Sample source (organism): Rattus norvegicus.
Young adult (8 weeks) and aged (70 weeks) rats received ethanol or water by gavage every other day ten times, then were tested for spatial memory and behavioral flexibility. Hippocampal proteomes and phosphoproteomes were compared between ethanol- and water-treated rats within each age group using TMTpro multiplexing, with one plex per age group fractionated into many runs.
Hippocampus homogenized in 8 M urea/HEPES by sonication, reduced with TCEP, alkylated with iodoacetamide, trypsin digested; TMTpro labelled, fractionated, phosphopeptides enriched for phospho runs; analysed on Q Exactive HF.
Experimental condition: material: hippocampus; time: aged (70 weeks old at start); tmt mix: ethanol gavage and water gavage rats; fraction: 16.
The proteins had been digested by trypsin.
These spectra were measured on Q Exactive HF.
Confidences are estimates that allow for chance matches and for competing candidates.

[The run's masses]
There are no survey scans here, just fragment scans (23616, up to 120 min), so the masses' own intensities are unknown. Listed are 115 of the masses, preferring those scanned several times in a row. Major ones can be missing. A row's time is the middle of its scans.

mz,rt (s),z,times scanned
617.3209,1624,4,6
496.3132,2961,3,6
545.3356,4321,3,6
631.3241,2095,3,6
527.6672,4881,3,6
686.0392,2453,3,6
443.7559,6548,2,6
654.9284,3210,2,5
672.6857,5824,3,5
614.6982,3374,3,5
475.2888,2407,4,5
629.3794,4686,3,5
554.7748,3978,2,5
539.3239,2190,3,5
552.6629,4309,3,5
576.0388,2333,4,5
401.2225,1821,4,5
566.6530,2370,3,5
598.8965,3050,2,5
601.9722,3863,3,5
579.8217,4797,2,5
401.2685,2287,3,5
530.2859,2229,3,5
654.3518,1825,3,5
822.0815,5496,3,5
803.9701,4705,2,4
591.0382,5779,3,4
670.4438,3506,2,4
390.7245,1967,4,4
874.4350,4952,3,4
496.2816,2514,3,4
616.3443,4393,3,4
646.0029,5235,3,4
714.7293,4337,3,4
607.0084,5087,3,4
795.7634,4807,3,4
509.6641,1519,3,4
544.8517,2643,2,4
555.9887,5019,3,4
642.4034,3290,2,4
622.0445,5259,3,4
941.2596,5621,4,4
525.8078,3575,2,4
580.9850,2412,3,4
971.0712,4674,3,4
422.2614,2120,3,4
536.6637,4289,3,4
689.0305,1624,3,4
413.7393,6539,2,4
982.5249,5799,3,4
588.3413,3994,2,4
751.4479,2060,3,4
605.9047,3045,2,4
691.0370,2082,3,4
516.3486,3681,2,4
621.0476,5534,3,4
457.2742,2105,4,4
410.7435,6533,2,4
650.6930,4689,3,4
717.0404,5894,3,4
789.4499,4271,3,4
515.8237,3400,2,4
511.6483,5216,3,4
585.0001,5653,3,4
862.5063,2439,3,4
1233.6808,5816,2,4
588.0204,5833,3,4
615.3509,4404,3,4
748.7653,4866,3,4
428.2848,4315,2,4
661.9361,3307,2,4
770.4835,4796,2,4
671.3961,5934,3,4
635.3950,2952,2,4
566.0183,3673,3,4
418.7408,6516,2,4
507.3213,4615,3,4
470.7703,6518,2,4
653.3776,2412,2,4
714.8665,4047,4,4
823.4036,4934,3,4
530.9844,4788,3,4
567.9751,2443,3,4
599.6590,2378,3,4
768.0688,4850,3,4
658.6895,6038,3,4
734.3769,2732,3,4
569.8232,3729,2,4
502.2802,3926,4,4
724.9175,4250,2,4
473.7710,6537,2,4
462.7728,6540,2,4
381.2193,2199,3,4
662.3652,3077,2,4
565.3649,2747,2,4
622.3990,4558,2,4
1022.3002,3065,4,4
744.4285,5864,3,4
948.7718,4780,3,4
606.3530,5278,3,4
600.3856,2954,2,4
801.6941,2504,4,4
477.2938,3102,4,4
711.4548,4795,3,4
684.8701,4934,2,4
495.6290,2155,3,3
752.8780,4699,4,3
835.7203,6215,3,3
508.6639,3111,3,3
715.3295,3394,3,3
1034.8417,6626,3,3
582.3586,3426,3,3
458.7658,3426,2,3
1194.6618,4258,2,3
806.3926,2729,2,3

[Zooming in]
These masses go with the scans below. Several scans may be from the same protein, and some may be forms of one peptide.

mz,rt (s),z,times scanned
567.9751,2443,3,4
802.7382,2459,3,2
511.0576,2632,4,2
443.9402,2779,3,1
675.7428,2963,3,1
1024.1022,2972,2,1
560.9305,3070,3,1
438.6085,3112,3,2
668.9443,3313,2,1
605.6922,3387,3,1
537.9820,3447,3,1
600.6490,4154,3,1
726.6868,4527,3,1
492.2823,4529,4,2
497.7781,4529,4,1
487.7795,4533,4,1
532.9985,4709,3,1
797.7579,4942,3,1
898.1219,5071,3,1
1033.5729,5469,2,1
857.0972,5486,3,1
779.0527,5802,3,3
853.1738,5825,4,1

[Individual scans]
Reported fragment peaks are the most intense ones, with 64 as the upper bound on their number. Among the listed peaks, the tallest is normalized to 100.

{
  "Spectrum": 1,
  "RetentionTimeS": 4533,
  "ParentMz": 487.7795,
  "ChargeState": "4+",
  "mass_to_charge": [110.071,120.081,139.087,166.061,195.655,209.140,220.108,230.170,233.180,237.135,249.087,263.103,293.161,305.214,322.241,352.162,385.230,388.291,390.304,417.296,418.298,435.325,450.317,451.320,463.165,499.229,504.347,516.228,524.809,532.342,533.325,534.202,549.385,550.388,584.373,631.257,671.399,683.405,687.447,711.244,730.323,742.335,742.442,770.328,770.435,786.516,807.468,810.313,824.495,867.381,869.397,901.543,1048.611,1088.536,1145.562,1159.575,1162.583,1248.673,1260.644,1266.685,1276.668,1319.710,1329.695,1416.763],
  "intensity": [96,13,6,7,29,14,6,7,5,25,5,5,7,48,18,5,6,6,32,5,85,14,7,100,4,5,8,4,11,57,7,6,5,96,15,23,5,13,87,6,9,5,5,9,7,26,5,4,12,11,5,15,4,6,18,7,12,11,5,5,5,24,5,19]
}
Putative IDs:
#1 (tmtpro)-INPAS(-h2o)MFDVHVK(tmtpro) | 85%
Source protein: a variant or close relative of Glycogen phosphorylase, brain form (Pygb, P53534)
Annotated peaks: 451.32 y1, 550.39 y2, 110.07 H immonium, 687.45 y3, 418.30 b1, 532.34 b2, 305.21 tag ion, 390.30 a1, 786.52 y4, 237.14 internal-VH, 1319.71 y9, 631.26 internal-PAS(-h2o)MFD, 1416.76 y10, 1145.56 b8-NH3, 901.54 y5, 209.14 internal-VH-CO, 120.08 F immonium, 683.41 b4-NH3, 1162.58 b8, 1248.67 y8, 524.81 y6^2, 504.35 a2, 263.10 internal-FD, 499.23 internal-FDVH, 352.16 internal-DVH, 516.23 internal-PAS(-h2o)MF, 463.17 internal-S(-h2o)MFD, 1048.61 y6

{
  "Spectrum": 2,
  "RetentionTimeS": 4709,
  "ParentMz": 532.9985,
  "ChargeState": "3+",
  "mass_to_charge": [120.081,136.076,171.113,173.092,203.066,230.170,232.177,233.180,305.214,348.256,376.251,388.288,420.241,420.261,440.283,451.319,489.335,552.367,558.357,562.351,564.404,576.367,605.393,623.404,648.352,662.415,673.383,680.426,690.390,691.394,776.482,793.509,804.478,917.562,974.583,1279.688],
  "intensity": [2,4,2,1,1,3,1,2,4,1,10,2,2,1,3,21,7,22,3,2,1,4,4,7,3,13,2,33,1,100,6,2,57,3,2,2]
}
Putative IDs:
#1 (tmtpro)-ALSDLIGATK(tmtpro) | 99%
Source protein: Talin 2 (Tln2, D3ZA84)
Annotated peaks: 691.39 b4, 804.48 b5, 680.43 y4, 552.37 y2, 451.32 y1, 662.42 y4-H2O, 376.25 b1, 489.34 b2, 623.40 y3, 776.48 y5-NH3, 605.39 y3-H2O, 576.37 b3, 305.21 tag ion, 558.36 b3-H2O, 917.56 b6, 974.58 b7, 673.38 b4-H2O, 171.11 internal-IG, 793.51 y5, 348.26 a1, 173.09 internal-AT, 203.07 internal-SD

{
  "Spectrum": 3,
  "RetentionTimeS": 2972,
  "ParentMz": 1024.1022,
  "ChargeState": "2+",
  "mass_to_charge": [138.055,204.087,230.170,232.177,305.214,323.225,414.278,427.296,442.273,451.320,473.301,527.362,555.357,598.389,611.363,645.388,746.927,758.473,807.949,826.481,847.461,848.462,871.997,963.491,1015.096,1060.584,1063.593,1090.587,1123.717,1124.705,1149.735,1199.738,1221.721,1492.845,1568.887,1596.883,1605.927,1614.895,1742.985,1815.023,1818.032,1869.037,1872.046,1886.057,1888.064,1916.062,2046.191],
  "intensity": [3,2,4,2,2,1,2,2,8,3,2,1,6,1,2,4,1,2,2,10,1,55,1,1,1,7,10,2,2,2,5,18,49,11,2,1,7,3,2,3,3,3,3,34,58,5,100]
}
Putative IDs:
#1 (tmtpro)-HLPK(tmtpro)DPMFK(tmtpro) with a sodium ion in place of a proton (+21.982 Da); the site is not settled | 90%
Source protein: Citrate synthase, mitochondrial (Cs, Q8VHF5)
Annotated peaks: 1221.72 b5, 1492.85 y7, 826.48 y4, 442.27 b1, 1605.93 y8, 555.36 b2, 451.32 y1, 305.21 tag ion, 414.28 a1, 1568.89 a8, 611.36 b5^2, 598.39 y2, 527.36 a2, 1596.88 b8, 746.93 y7^2, 1015.10 prec-H2O^2, 963.49 y5

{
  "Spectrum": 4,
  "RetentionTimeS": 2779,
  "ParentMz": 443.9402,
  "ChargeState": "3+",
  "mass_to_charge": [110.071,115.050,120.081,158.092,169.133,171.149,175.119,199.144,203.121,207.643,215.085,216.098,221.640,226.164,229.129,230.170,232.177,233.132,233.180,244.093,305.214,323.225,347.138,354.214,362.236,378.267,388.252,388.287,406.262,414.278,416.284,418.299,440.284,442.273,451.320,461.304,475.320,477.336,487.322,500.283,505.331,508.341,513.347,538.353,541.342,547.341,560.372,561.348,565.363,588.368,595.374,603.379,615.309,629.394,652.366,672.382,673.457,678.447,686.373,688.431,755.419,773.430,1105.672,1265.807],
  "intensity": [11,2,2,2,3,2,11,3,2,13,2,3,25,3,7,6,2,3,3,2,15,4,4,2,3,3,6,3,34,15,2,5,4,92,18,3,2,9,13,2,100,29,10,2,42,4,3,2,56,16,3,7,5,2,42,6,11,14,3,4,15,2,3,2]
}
Putative IDs:
#1 (tmtpro)-TVM(ox)IGGK(tmtpro) | 99%
Source protein: Glycogen phosphorylase, brain form (Pygb, P53534)
Annotated peaks: 505.33 b2, 565.36 y3, 652.37 b3, 406.26 b1, 508.34 y2, 451.32 y1, 588.37 b3-CH4SO, 305.21 tag ion, 678.45 y4, 487.32 b2-H2O, 477.34 a2, 378.27 a1, 226.16 y1^2, 115.05 internal-GG

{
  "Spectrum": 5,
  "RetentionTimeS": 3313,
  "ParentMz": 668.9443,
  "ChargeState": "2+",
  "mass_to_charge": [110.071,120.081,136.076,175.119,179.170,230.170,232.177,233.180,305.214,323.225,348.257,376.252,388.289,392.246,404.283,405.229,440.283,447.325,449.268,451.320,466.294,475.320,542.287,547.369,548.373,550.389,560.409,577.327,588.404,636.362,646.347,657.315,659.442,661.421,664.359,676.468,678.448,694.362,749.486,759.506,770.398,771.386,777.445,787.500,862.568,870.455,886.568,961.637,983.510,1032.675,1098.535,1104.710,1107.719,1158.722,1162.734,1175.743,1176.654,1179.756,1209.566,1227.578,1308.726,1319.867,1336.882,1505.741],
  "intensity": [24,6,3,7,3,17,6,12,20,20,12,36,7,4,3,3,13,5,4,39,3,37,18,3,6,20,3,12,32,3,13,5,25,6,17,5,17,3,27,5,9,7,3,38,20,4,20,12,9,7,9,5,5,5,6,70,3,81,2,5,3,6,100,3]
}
Putative IDs:
#1 (tmtpro)-AVLAQVK(tmtpro) | 99%
Source protein: Laminin subunit alpha 2 (Lama2, A0A8I5ZPP7)
Annotated peaks: 1336.88 prec, 451.32 y1, 787.50 b5, 475.32 b2, 376.25 b1, 588.40 b3, 749.49 y4, 659.44 b4, 862.57 y5, 886.57 b6, 305.21 tag ion, 550.39 y2, 678.45 y3, 348.26 a1, 961.64 y6, 661.42 y3-NH3, 447.33 a2, 759.51 a5, 560.41 a3

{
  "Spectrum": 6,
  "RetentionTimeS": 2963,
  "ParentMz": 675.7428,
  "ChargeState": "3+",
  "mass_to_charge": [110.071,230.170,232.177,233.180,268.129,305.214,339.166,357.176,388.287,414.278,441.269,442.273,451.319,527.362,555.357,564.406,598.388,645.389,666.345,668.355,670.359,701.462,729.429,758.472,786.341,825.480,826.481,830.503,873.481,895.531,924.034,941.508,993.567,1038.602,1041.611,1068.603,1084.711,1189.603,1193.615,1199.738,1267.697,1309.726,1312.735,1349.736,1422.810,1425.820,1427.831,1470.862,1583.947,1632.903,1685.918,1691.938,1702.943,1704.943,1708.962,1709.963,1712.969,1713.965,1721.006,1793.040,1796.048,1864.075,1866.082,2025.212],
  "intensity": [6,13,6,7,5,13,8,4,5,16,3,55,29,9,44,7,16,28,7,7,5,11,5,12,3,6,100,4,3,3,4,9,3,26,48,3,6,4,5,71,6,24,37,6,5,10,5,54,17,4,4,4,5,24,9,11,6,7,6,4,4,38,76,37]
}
Against scan 3, this peptide measures about 21.98 Da lighter. The peaks in common include that scan's b1, b2, y1, y2 and y4. Shifted by that mass: scan 3's b5 to 1199.74, y5 to 941.51, y7 to 1470.86, y8 to 1583.95.
Putative IDs:
#1 (tmtpro)-HLPK(tmtpro)DPMFK(tmtpro) | 99%
Source protein: Citrate synthase, mitochondrial (Cs, Q8VHF5)
Annotated peaks: 826.48 y4, 1199.74 b5, 442.27 b1, 1470.86 y7, 555.36 b2, 2025.21 prec, 451.32 y1, 645.39 internal-PK(tmtpro)D, 1583.95 y8, 598.39 y2, 414.28 a1, 305.21 tag ion, 758.47 internal-LPK(tmtpro)D, 527.36 a2, 941.51 y5, 110.07 H immonium, 1084.71 b4, 729.43 y3, 1427.83 b7, 873.48 internal-PK(tmtpro)DPM

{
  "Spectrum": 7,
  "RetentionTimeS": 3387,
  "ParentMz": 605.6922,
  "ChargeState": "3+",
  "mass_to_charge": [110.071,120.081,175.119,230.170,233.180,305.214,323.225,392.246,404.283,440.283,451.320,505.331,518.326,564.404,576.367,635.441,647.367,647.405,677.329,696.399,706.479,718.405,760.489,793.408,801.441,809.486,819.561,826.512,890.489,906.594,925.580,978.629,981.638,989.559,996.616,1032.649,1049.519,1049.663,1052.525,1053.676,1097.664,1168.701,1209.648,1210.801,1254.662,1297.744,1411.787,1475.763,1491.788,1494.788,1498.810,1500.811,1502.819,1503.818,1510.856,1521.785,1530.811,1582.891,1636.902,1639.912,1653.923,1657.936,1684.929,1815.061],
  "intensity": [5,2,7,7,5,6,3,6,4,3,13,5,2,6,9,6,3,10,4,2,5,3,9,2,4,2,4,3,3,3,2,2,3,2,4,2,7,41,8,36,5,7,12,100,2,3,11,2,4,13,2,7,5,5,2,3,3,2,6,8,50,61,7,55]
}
Putative IDs:
#1 (tmtpro)-VNEAFETLK(tmtpro)R | 90%
Source protein: Myoblast determination protein 1 (Myod1, Q02346)
Annotated peaks: 1815.06 prec, 1411.79 y9, 175.12 y1, 1168.70 y7, 305.21 tag ion, 1097.66 y6, 404.28 b1, 647.37 b3, 1297.74 y8, 718.41 b4, 518.33 b2, 120.08 F immonium

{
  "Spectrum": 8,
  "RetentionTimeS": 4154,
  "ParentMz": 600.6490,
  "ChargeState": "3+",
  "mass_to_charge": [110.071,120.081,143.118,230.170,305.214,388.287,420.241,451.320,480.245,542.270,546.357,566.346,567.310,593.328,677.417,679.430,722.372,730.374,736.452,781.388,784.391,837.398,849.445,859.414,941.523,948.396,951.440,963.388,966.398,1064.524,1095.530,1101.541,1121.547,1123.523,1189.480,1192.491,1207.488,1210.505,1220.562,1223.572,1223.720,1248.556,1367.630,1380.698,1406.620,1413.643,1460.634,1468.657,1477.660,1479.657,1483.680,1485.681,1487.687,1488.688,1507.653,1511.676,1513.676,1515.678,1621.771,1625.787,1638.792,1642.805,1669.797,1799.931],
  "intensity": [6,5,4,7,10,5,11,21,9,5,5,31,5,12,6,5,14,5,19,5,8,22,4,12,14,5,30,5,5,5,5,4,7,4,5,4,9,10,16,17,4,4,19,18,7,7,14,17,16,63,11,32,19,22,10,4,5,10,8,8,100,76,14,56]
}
Putative IDs:
#1 (tmtpro)-DFYELEPEK(tmtpro) + a sodium ion in place of a proton (+21.982 Da) (site open) | 40%
Source protein: Glycogen phosphorylase, brain form (Pygb, P53534), if the peptide is right
Annotated peaks: 1799.93 prec, 451.32 y1, 1380.70 y8, 941.52 y5, 859.41 b4, 420.24 b1, 305.21 tag ion, 677.42 y3, 730.37 b3, 567.31 b2, 1095.53 a6, 120.08 F immonium, 1123.52 b6

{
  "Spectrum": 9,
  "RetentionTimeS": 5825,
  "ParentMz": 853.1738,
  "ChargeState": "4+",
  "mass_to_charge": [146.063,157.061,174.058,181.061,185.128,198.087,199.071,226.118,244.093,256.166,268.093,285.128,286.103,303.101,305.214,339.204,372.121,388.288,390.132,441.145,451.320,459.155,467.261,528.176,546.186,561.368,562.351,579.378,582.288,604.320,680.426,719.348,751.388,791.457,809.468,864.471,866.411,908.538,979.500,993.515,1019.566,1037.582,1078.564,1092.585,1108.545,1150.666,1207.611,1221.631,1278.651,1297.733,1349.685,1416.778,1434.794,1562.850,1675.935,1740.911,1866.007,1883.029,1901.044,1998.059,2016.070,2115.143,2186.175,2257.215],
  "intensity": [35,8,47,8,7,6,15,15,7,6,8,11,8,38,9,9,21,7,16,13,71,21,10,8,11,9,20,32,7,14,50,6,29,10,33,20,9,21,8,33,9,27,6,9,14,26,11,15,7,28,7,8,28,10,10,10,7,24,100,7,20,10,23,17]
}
Putative IDs:
#1 (ac)-MESSSSSSGSALAAVDPQLQHFIEVETQK(tmtpro) | 99%
Source protein: Mitochondrial import inner membrane translocase subunit Tim8 A (Timm8a, Q9WVA1)
Annotated peaks: 1901.04 y13, 451.32 y1, 680.43 y3, 174.06 b1, 303.10 b2, 146.06 a1, 809.47 y4, 579.38 y2, 751.39 internal-PQLQHF, 1434.79 y9, 1297.73 y8, 1037.58 y6, 1150.67 y7, 1883.03 y13-H2O, 2186.18 y16, 459.16 b4-H2O, 908.54 y5, 372.12 b3-H2O, 562.35 y2-NH3, 2016.07 y14, 2257.22 y17, 390.13 b3, 226.12 internal-PQ, 604.32 internal-PQLQH, 546.19 b5-H2O, 467.26 internal-PQLQ, 1675.94 y11, 1562.85 y10, 791.46 y4-H2O, 2115.14 y15, 339.20 internal-PQL, 1019.57 y6-H2O, 561.37 y2-H2O, 305.21 tag ion, 1416.78 y9-H2O, 185.13 internal-AL, 1998.06 y14-H2O, 256.17 internal-ALA

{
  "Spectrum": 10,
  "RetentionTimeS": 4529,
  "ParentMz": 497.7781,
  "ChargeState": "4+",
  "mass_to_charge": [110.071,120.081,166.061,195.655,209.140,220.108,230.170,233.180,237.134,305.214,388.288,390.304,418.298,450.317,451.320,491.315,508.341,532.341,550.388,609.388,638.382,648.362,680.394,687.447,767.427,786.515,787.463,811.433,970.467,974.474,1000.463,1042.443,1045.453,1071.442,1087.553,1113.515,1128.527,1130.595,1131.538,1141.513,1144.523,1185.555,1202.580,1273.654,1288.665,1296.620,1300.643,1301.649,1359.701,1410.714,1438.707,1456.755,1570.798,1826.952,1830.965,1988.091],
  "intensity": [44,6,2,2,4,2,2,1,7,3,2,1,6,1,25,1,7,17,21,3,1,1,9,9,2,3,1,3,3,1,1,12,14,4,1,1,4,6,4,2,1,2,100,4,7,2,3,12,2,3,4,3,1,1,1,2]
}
Relative to scan 1, the neutral mass is about 39.99 Da heavier. Recurring here: that scan's b1, b2, y1, y2, y3 and y4. Shifted by that mass: that scan's b8 to 1202.58, y8 to 1288.67, y9 to 1359.70, y10 to 1456.76.
Putative IDs:
#1 (tmtpro)-INPASMFDVHVK(tmtpro) with a sodium ion in place of a proton (+21.982 Da); the site is not settled | 90%
Source protein: a variant or close relative of Glycogen phosphorylase, brain form (Pygb, P53534)
Annotated peaks: 1202.58 b8, 110.07 H immonium, 451.32 y1, 550.39 y2, 532.34 b2, 1301.65 b9, 687.45 y3, 237.13 internal-VH, 1288.67 y8, 120.08 F immonium, 418.30 b1, 1438.71 b10, 1273.65 a9, 209.14 internal-VH-CO, 305.21 tag ion, 1456.76 y10, 1410.71 a10, 786.52 y4, 1359.70 y9, 1988.09 prec, 1185.56 b8-NH3, 1570.80 y11, 390.30 a1, 787.46 b5

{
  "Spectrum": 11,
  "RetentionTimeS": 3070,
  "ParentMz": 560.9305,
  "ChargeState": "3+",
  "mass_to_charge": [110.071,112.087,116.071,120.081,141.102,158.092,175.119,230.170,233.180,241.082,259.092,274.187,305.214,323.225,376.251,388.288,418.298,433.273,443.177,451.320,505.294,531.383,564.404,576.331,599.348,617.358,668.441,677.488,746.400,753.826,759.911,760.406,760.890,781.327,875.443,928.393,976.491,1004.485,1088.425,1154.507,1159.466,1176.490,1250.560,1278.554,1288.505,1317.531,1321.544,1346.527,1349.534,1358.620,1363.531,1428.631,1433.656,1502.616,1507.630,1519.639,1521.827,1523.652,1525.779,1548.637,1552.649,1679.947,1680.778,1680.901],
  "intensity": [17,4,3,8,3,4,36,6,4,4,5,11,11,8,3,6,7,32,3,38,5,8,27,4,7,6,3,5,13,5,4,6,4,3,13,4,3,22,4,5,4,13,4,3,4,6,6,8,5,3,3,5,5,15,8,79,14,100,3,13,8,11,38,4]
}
Putative IDs: no confident match

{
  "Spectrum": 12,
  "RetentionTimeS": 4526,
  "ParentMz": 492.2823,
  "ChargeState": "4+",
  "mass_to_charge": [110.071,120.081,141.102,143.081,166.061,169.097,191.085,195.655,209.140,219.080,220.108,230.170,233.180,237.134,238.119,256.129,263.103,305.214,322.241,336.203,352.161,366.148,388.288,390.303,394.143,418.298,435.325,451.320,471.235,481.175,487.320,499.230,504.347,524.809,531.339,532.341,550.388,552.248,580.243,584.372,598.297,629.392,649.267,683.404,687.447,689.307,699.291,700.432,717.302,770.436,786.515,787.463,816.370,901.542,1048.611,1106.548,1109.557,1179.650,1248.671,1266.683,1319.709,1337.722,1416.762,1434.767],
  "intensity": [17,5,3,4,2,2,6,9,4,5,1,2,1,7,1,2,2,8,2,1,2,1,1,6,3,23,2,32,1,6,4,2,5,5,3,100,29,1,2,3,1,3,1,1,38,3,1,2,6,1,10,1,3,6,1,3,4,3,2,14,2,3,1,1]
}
Against scan 1, the neutral mass is about 18.01 Da heavier. Recurring here: that scan's b2, y1, y2, y3, y4, y5, y6 and y6^2. Shifted by that mass: that scan's y8 to 1266.68, y9 to 1337.72, y10 to 1434.77.
Putative IDs:
#1 (tmtpro)-INPASMFDVHVK(tmtpro) | 99%
Source protein: a variant or close relative of Glycogen phosphorylase, brain form (Pygb, P53534)
Annotated peaks: 532.34 b2, 687.45 y3, 451.32 y1, 550.39 y2, 418.30 b1, 110.07 H immonium, 1266.68 y8, 786.52 y4, 305.21 tag ion, 237.13 internal-VH, 901.54 y5, 191.09 internal-SM-CO, 390.30 a1, 481.18 internal-SMFD, 219.08 internal-SM, 504.35 a2, 120.08 F immonium, 524.81 y6^2, 209.14 internal-VH-CO, 141.10 internal-PA-CO, 1337.72 y9, 394.14 internal-MFD, 629.39 b3, 1179.65 y7, 499.23 internal-FDVH, 263.10 internal-FD, 352.16 internal-DVH, 1248.67 y8-H2O, 256.13 internal-PAS, 169.10 internal-PA, 1319.71 y9-H2O, 700.43 b4, 336.20 internal-VHV, 1416.76 y10-H2O, 649.27 internal-PASMFD, 683.40 b4-NH3, 1434.77 y10, 366.15 internal-SMF, 1048.61 y6, 238.12 internal-PAS-H2O, 770.44 b5-NH3, 787.46 b5

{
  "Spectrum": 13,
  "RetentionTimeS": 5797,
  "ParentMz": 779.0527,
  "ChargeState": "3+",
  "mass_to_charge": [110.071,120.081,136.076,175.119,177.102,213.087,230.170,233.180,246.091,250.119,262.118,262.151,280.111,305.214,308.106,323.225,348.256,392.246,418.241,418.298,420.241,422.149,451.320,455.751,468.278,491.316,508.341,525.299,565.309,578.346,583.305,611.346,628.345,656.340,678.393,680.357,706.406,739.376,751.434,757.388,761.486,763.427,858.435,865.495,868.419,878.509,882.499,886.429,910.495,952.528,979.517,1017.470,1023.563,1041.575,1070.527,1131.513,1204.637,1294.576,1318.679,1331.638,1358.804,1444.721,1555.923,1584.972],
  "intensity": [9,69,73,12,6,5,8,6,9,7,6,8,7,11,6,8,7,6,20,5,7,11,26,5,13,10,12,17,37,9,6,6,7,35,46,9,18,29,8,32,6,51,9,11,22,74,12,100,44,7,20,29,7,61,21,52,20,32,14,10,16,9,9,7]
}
Putative IDs:
#1 (tmtpro)-YGMTEMNYYTVLFGVSR | 99%
Source protein: Citrate synthase, mitochondrial (Cs, Q8VHF5)
Annotated peaks: 886.43 b5, 878.51 y8, 136.08 Y immonium, 120.08 F immonium, 1041.58 y9, 1131.51 b7, 678.39 y6, 565.31 y5, 656.34 b3, 1294.58 b8, 757.39 b4, 739.38 b4-H2O, 1017.47 b6, 868.42 b5-H2O, 418.24 y4, 1204.64 y10, 525.30 b2, 1318.68 y11, 468.28 b1, 175.12 y1, 305.21 tag ion, 858.44 a5, 246.09 internal-MN, 262.15 y2, 628.35 a3, 1023.56 y9-H2O

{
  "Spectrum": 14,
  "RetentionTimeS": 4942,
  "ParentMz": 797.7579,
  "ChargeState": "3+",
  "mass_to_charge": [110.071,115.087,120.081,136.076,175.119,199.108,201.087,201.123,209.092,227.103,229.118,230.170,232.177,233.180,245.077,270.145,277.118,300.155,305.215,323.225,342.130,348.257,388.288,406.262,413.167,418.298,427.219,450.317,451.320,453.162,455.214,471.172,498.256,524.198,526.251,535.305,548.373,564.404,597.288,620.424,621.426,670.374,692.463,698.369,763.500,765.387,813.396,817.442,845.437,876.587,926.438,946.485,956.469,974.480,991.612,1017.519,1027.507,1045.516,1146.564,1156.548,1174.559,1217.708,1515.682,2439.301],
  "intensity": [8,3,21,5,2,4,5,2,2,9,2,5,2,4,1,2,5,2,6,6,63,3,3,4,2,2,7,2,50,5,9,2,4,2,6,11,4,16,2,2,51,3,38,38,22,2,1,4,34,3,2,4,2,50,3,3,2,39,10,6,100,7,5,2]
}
Putative IDs:
#1 (tmtpro)-TEYFEAEPEDLAAGIK(tmtpro) | 99%
Source protein: Phospholipid-transporting ATPase ABCA3 (Abca3, A0A0G2K1Q8)
Annotated peaks: 1174.56 b7, 342.13 internal-PED, 621.43 y3, 451.32 y1, 974.48 b5, 1045.52 b6, 692.46 y4, 698.37 b3, 845.44 b4, 763.50 y5, 120.08 F immonium, 564.40 y2, 535.31 b2, 1146.56 a7, 227.10 internal-EP, 455.21 internal-PEDL, 1217.71 y9, 526.25 internal-PEDLA, 305.22 tag ion, 1156.55 b7-H2O, 1515.68 b10, 277.12 internal-FE, 136.08 Y immonium, 201.09 internal-EA, 199.11 internal-EP-CO, 817.44 a4, 946.49 a5, 406.26 b1, 876.59 y6, 670.37 a3, 1017.52 a6, 991.61 y7, 1027.51 b6-H2O, 201.12 internal-DL-CO, 229.12 internal-DL, 209.09 internal-EP-H2O, 300.16 internal-DLA, 956.47 b5-H2O, 471.17 internal-EPED, 597.29 internal-PEDLAA, 245.08 internal-ED

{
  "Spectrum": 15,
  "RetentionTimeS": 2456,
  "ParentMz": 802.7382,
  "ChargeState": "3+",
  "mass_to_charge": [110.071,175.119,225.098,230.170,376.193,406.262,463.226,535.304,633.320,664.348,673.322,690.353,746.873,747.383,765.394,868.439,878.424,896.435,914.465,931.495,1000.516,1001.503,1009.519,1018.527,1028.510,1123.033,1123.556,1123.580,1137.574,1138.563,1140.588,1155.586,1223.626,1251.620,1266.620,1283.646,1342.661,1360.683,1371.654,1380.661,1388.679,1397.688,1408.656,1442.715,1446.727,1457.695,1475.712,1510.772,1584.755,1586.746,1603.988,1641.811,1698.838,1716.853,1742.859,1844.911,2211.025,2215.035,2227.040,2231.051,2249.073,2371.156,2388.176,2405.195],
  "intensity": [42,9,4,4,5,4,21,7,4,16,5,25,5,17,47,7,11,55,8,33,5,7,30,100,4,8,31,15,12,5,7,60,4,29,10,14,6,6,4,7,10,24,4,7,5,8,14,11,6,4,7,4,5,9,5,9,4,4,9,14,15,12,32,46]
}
Putative IDs:
#1 (tmtpro)-TEETMLNQHSQLQVSSNR | 99%
Source protein: Prickle planar cell polarity protein 2 (Prickle2, A0ABK0LLG8)
Annotated peaks: 1018.53 y9, 1155.59 y10, 896.44 b5, 765.39 b4, 110.07 H immonium, 931.50 y8, 1123.56 b7, 1009.52 b6, 1251.62 b8, 690.35 y6, 1397.69 y12, 463.23 y4, 747.38 b4-H2O, 664.35 b3, 1475.71 b10, 1283.65 y11, 1137.57 y10-H2O, 878.42 b5-H2O, 1510.77 y13, 1388.68 b9, 1266.62 y11-NH3, 1716.85 b12, 175.12 y1, 1844.91 b13, 1457.70 b10-H2O, 914.47 y8-NH3, 1001.50 y9-NH3, 868.44 a5, 1380.66 y12-NH3, 535.30 b2, 1360.68 a9, 1138.56 y10-NH3, 1000.52 y9-H2O, 1742.86 y15, 673.32 y6-NH3, 376.19 y3, 1698.84 b12-H2O, 1371.65 b9-NH3, 1586.75 b11-NH3, 406.26 b1, 225.10 internal-HS, 1223.63 a8, 633.32 y11-H2O^2, 1641.81 y14

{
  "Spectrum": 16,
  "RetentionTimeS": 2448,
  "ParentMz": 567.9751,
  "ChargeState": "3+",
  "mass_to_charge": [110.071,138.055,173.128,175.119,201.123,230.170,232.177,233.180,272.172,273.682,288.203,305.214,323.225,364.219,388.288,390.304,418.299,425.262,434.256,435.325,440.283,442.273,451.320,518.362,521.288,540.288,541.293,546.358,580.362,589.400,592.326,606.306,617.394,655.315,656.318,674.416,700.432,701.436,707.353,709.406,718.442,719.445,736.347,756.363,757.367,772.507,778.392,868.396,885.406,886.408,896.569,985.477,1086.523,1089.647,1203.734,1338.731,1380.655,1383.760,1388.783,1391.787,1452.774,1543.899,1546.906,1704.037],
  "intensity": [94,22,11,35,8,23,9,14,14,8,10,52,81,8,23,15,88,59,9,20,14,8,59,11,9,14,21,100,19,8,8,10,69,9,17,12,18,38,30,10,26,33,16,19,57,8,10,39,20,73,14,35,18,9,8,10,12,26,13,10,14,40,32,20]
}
Putative IDs:
#1 (tmtpro)-LQATVETDDHIR | 99%
Source protein: Lipopolysaccharide-responsive and beige-like anchor protein (Lrba, A0A0G2JYR4)
Annotated peaks: 546.36 b2, 110.07 H immonium, 418.30 b1, 617.39 b3, 425.26 y3, 305.21 tag ion, 175.12 y1, 718.44 b4, 885.41 y7, 756.36 y6, 700.43 b4-H2O, 390.30 a1, 540.29 y4, 518.36 a2, 288.20 y2, 655.32 y5, 589.40 a3

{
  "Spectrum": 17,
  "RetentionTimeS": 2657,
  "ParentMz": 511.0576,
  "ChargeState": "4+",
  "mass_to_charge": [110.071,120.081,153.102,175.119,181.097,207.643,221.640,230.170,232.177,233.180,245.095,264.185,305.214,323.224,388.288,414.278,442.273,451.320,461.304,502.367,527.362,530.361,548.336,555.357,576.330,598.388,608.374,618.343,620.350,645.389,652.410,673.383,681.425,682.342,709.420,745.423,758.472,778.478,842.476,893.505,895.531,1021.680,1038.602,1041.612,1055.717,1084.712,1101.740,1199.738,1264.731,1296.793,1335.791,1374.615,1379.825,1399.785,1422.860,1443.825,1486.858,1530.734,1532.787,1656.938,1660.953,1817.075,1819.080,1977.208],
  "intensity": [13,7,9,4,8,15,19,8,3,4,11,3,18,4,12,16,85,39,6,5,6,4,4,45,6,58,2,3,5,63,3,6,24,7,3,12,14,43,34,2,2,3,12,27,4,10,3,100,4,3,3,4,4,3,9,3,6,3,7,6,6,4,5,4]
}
Relative to scan 6, this peptide measures about 15.99 Da heavier. Shared peaks include that scan's b1, b2, b4, b5, y1 and y2. Moved by the same mass: that scan's b7 to 1443.83, y3 to 745.42, y4 to 842.48, y7 to 1486.86.
Putative IDs:
#1 (tmtpro)-HLPK(tmtpro)DPM(ox)FK(tmtpro) | 99%
Source protein: Citrate synthase, mitochondrial (Cs, Q8VHF5)
Annotated peaks: 1199.74 b5, 442.27 b1, 645.39 internal-PK(tmtpro)D, 598.39 y2, 555.36 b2, 778.48 y4-CH4SO, 451.32 y1, 842.48 y4, 681.43 y3-CH4SO, 221.64 b1^2, 305.21 tag ion, 414.28 a1, 758.47 internal-LPK(tmtpro)D, 110.07 H immonium, 745.42 y3, 245.10 internal-PM(ox), 1084.71 b4, 1422.86 y7-CH4SO, 120.08 F immonium, 527.36 a2, 1486.86 y7, 502.37 internal-PK(tmtpro)-CO, 548.34 internal-K(tmtpro)D, 1379.83 b7-CH4SO, 530.36 internal-PK(tmtpro), 1296.79 b6, 1443.83 b7, 652.41 b3, 893.51 y5-CH4SO

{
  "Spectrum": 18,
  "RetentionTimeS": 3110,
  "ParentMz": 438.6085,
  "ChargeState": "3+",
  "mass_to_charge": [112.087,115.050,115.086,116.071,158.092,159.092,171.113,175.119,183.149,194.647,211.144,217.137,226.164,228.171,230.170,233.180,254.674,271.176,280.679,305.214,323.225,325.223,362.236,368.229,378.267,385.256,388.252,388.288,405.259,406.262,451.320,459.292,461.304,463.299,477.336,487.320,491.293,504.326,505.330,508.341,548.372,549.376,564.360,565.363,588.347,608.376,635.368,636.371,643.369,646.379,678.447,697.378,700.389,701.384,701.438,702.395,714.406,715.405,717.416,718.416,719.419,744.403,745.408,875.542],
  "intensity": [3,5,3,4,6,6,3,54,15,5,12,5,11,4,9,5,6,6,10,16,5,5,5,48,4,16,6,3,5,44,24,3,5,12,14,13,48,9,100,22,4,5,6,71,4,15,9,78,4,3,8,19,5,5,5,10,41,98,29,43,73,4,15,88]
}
Relative to scan 4, the neutral mass is about 16.00 Da lighter. Shared peaks include scan 4's b1, b2, y1, y1^2, y2, y3 and y4. Shifted by that mass: that scan's b3 to 636.37.
Putative IDs:
#1 (tmtpro)-TVMIGGK(tmtpro) | 99%
Source protein: Glycogen phosphorylase, brain form (Pygb, P53534)
Annotated peaks: 505.33 b2, 636.37 b3, 565.36 y3, 406.26 b1, 451.32 y1, 508.34 y2, 305.21 tag ion, 608.38 a3, 477.34 a2, 487.32 b2-H2O, 226.16 y1^2, 678.45 y4, 254.67 y2^2, 378.27 a1

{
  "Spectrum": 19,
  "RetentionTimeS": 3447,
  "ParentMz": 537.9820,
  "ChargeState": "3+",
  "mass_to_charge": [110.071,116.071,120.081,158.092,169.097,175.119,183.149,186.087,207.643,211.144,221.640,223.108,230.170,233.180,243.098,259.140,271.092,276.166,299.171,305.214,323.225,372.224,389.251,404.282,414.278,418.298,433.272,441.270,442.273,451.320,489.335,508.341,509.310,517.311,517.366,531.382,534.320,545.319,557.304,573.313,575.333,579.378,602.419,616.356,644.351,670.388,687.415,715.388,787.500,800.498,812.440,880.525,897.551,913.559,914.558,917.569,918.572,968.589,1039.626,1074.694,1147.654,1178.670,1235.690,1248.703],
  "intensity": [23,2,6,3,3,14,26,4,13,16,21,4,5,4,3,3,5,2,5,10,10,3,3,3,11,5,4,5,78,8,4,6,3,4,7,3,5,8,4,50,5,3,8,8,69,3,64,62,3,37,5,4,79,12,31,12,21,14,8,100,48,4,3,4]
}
Putative IDs:
#1 (tmtpro)-HMAAPLIGQLTR | 99%
Source protein: Laminin subunit alpha 2 (Lama2, A0A8I5ZPP7)
Annotated peaks: 897.55 y8, 442.27 b1, 644.35 b3, 687.42 y6, 715.39 b4, 573.31 b2, 800.50 y7, 183.15 internal-PL-CO, 110.07 H immonium, 221.64 b1^2, 211.14 internal-PL, 968.59 y9, 175.12 y1, 414.28 a1, 305.21 tag ion, 545.32 a2, 616.36 a3, 1039.63 y10, 299.17 internal-IGQ, 812.44 b5, 880.53 y8-NH3, 517.31 y4, 186.09 internal-GQ, 557.30 y5-NH3, 259.14 y2-NH3, 158.09 y1-NH3, 372.22 y3-NH3, 169.10 internal-AP, 509.31 internal-PLIGQ, 670.39 y6-NH3, 389.25 y3, 276.17 y2

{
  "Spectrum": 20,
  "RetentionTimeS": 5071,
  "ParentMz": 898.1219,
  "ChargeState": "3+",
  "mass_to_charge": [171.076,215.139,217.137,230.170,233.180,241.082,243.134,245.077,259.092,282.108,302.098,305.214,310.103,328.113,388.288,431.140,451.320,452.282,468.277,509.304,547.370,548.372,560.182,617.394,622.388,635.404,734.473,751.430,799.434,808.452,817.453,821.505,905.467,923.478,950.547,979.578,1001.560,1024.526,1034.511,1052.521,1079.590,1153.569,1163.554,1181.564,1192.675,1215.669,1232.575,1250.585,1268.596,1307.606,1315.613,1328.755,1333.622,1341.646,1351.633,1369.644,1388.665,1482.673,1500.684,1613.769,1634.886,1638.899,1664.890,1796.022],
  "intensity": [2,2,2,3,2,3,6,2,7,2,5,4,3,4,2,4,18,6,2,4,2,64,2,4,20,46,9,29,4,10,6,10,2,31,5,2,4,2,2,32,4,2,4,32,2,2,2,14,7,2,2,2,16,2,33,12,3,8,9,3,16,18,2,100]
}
Putative IDs:
#1 (tmtpro)-FGLEGDEESTMLEESVSPK(tmtpro) | 99%
Source protein: Talin 2 (Tln2, D3ZA84)
Annotated peaks: 548.37 y2, 635.40 y3, 1351.63 b10-H2O, 1181.56 b8, 1052.52 b7, 923.48 b6, 751.43 b4, 622.39 b3, 451.32 y1, 1250.59 b9-H2O, 1369.64 b10, 808.45 b5, 821.51 y5, 1500.68 b11, 734.47 y4, 1482.67 b11-H2O, 1268.60 b9, 259.09 internal-EE, 452.28 b1, 243.13 internal-LE, 950.55 y6, 302.10 internal-EGD, 305.21 tag ion, 1079.59 y7, 1163.55 b8-H2O, 431.14 internal-EGDE, 509.30 b2, 617.39 y3-H2O, 1613.77 b12, 241.08 internal-EE-H2O, 1034.51 b7-H2O, 905.47 b6-H2O, 245.08 internal-DE, 1153.57 a8, 1192.68 y8, 215.14 internal-LE-CO, 1024.53 a7, 1341.65 a10

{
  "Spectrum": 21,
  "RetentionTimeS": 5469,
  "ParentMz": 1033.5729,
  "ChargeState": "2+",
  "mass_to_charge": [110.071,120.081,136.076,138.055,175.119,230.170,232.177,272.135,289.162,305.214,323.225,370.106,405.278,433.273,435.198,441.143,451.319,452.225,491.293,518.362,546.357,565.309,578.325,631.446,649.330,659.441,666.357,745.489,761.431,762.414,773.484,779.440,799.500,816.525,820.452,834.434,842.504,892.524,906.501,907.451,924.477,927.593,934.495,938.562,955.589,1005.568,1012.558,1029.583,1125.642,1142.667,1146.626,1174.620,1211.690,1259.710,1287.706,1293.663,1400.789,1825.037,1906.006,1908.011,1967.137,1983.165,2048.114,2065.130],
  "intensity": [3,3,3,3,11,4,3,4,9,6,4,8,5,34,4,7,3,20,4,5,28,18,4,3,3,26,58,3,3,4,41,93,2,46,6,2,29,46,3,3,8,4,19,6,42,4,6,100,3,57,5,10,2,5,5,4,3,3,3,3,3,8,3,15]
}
Putative IDs:
#1 (tmtpro)-QLLNC(triox)LHIITLYNR | 90%
Source protein: Glycogen phosphorylase, brain form (Pygb, P53534) (or a close relative)
Annotated peaks: 1029.58 y8, 779.44 y6, 666.36 y5, 1142.67 y9, 892.52 y7, 773.48 b4, 433.27 b1, 546.36 b2, 659.44 b3, 452.23 y3, 565.31 y4, 175.12 y1, 1174.62 b7, 289.16 y2, 924.48 b5, 1012.56 y8-NH3, 305.21 tag ion, 1287.71 b8, 1259.71 a8, 518.36 a2, 405.28 a1, 1146.63 a7, 1293.66 y10, 435.20 y3-NH3, 762.41 y6-NH3, 272.14 y2-NH3, 745.49 a4, 631.45 a3, 110.07 H immonium, 1400.79 b9, 761.43 y6-H2O, 1125.64 y9-NH3, 907.45 b5-NH3, 649.33 y5-NH3, 136.08 Y immonium

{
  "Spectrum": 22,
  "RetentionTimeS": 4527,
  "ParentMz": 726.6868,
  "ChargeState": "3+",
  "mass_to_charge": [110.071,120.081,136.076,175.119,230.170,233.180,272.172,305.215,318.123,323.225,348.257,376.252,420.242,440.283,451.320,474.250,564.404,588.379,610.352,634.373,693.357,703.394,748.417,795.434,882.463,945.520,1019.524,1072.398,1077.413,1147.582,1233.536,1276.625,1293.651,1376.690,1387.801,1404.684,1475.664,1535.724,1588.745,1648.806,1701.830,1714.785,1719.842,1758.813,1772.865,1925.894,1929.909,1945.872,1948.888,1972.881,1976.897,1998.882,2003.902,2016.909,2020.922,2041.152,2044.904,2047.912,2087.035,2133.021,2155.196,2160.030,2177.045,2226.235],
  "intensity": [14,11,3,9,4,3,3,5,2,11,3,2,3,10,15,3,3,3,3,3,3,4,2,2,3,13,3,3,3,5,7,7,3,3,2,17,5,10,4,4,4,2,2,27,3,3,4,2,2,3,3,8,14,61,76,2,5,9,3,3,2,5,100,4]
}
Putative IDs:
#1 (tmtpro)-DTINTSC(cam)DIELLAAC(cam)R plus a sodium ion in place of a proton (+21.982 Da), site not determined | 90%
Source protein: Unconventional myosin-VI (Myo6, A0A8I6ACM8)
Annotated peaks: 1758.81 y15, 945.52 y8, 175.12 y1, 1233.54 b8, 305.22 tag ion, 1475.66 b10, 1588.75 b11, 703.39 y6, 1701.83 b12, 634.37 b3, 420.24 b1, 1772.87 b13, 748.42 b4, 318.12 y2-NH3

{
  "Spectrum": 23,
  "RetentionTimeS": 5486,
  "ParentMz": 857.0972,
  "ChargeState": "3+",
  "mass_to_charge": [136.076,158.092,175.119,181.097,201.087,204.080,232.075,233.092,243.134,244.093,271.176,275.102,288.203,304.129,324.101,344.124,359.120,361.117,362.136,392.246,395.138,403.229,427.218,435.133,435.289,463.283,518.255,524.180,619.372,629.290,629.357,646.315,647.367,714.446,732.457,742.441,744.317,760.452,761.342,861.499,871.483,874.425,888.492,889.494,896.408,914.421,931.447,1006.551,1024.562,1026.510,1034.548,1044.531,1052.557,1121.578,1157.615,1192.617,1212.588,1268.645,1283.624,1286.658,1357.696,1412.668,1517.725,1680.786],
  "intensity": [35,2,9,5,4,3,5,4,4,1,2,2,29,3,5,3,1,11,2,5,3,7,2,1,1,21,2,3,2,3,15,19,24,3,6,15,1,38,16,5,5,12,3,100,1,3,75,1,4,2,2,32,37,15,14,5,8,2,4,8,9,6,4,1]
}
Putative IDs:
#1 (tmtpro)-SAPSLEYC(cam)AELLGLDQDDLR | 99%
Source protein: Unconventional myosin-VI (Myo6, A0A8I6ACM8)
Annotated peaks: 889.49 b6, 931.45 y8, 760.45 b5, 1052.56 b7, 136.08 Y immonium, 1044.53 y9, 288.20 y2, 647.37 b4, 463.28 b2, 646.32 y5, 761.34 y6, 742.44 b5-H2O, 629.36 b4-H2O, 1157.62 y10, 874.43 y7, 361.12 internal-C(cam)AE, 1357.70 y12, 175.12 y1, 1212.59 b8, 1286.66 y11, 403.23 y3, 1412.67 b10, 732.46 a5, 392.25 b1, 232.08 internal-C(cam)A, 871.48 b6-H2O, 861.50 a6, 324.10 internal-YC(cam), 1024.56 a7, 1517.73 y13, 1283.62 b9, 243.13 internal-LE, 201.09 internal-AE, 524.18 internal-EYC(cam)A, 914.42 y8-NH3, 204.08 internal-C(cam)A-CO, 395.14 internal-YC(cam)A, 629.29 y5-NH3, 427.22 internal-PSLE, 1268.65 y11-H2O, 518.26 y4, 1034.55 b7-H2O, 619.37 a4, 158.09 y1-NH3, 271.18 y2-NH3, 435.29 a2, 359.12 internal-DQD, 244.09 internal-DQ, 896.41 y15-H2O^2, 1680.79 y14, 744.32 y6-NH3

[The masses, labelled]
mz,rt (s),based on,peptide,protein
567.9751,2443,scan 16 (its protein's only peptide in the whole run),(tmtpro)-LQATVETDDHIR,Lrba (rests on one peptide)
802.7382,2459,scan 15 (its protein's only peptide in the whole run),(tmtpro)-TEETMLNQHSQLQVSSNR,Prickle2 (rests on one peptide)
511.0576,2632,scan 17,(tmtpro)-HLPK(tmtpro)DPM(ox)FK(tmtpro),Cs
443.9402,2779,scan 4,(tmtpro)-TVM(ox)IGGK(tmtpro),Pygb
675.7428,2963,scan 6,(tmtpro)-HLPK(tmtpro)DPMFK(tmtpro),Cs
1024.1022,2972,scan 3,"(tmtpro)-HLPK(tmtpro)DPMFK(tmtpro), carrying a sodium ion in place of a proton (+21.982 Da) at an undetermined site",Cs
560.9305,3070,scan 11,unassigned,-
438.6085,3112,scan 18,(tmtpro)-TVMIGGK(tmtpro),Pygb
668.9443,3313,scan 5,(tmtpro)-AVLAQVK(tmtpro),Lama2
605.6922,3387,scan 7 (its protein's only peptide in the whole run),(tmtpro)-VNEAFETLK(tmtpro)R,Myod1 (rests on one peptide)
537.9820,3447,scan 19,(tmtpro)-HMAAPLIGQLTR,Lama2
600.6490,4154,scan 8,(tmtpro)-DFYELEPEK(tmtpro) with a sodium ion in place of a proton (+21.982 Da) (unlocalised) (only a guess),"Pygb, if the peptide is right"
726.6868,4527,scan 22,(tmtpro)-DTINTSC(cam)DIELLAAC(cam)R + a sodium ion in place of a proton (+21.982 Da) (site open),Myo6
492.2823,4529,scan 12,(tmtpro)-INPASMFDVHVK(tmtpro),a variant or close relative of Pygb
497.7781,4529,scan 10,"(tmtpro)-INPASMFDVHVK(tmtpro), carrying a sodium ion in place of a proton (+21.982 Da) at an undetermined site",a variant or close relative of Pygb
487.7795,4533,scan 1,(tmtpro)-INPAS(-h2o)MFDVHVK(tmtpro),a variant or close relative of Pygb
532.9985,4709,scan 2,(tmtpro)-ALSDLIGATK(tmtpro),Tln2
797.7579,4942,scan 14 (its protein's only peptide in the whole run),(tmtpro)-TEYFEAEPEDLAAGIK(tmtpro),Abca3 (rests on one peptide)
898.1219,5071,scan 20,(tmtpro)-FGLEGDEESTMLEESVSPK(tmtpro),Tln2
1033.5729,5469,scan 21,(tmtpro)-QLLNC(triox)LHIITLYNR,Pygb (or a close relative)
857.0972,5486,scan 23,(tmtpro)-SAPSLEYC(cam)AELLGLDQDDLR,Myo6
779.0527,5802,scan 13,(tmtpro)-YGMTEMNYYTVLFGVSR,Cs
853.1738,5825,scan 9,(ac)-MESSSSSSGSALAAVDPQLQHFIEVETQK(tmtpro),Timm8a

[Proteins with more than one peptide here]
- Scans 1, 4, 10, 12, 18 and 21: 3 peptides of Glycogen phosphorylase, brain form (Pygb, P53534) or of its close relatives. Scan 8 may belong here too.
- Scans 2 and 20: 2 peptides of Talin 2 (Tln2, D3ZA84). These scans cover residues 414-432 and 2093-2102 of its 2559 residues.
- Scans 3, 6, 13 and 17: 2 peptides of Citrate synthase, mitochondrial (Cs, Q8VHF5). These scans cover residues 367-375 and 412-428 of its 466 residues.
- Scans 5 and 19: 2 peptides of Laminin subunit alpha 2 (Lama2, A0A8I5ZPP7). These scans cover residues 1377-1388 and 2137-2143 of its 3203 residues.
- Scans 22 and 23: 2 peptides of Unconventional myosin-VI (Myo6, A0A8I6ACM8). These scans cover residues 368-387 and 1096-1111 of its 1294 residues.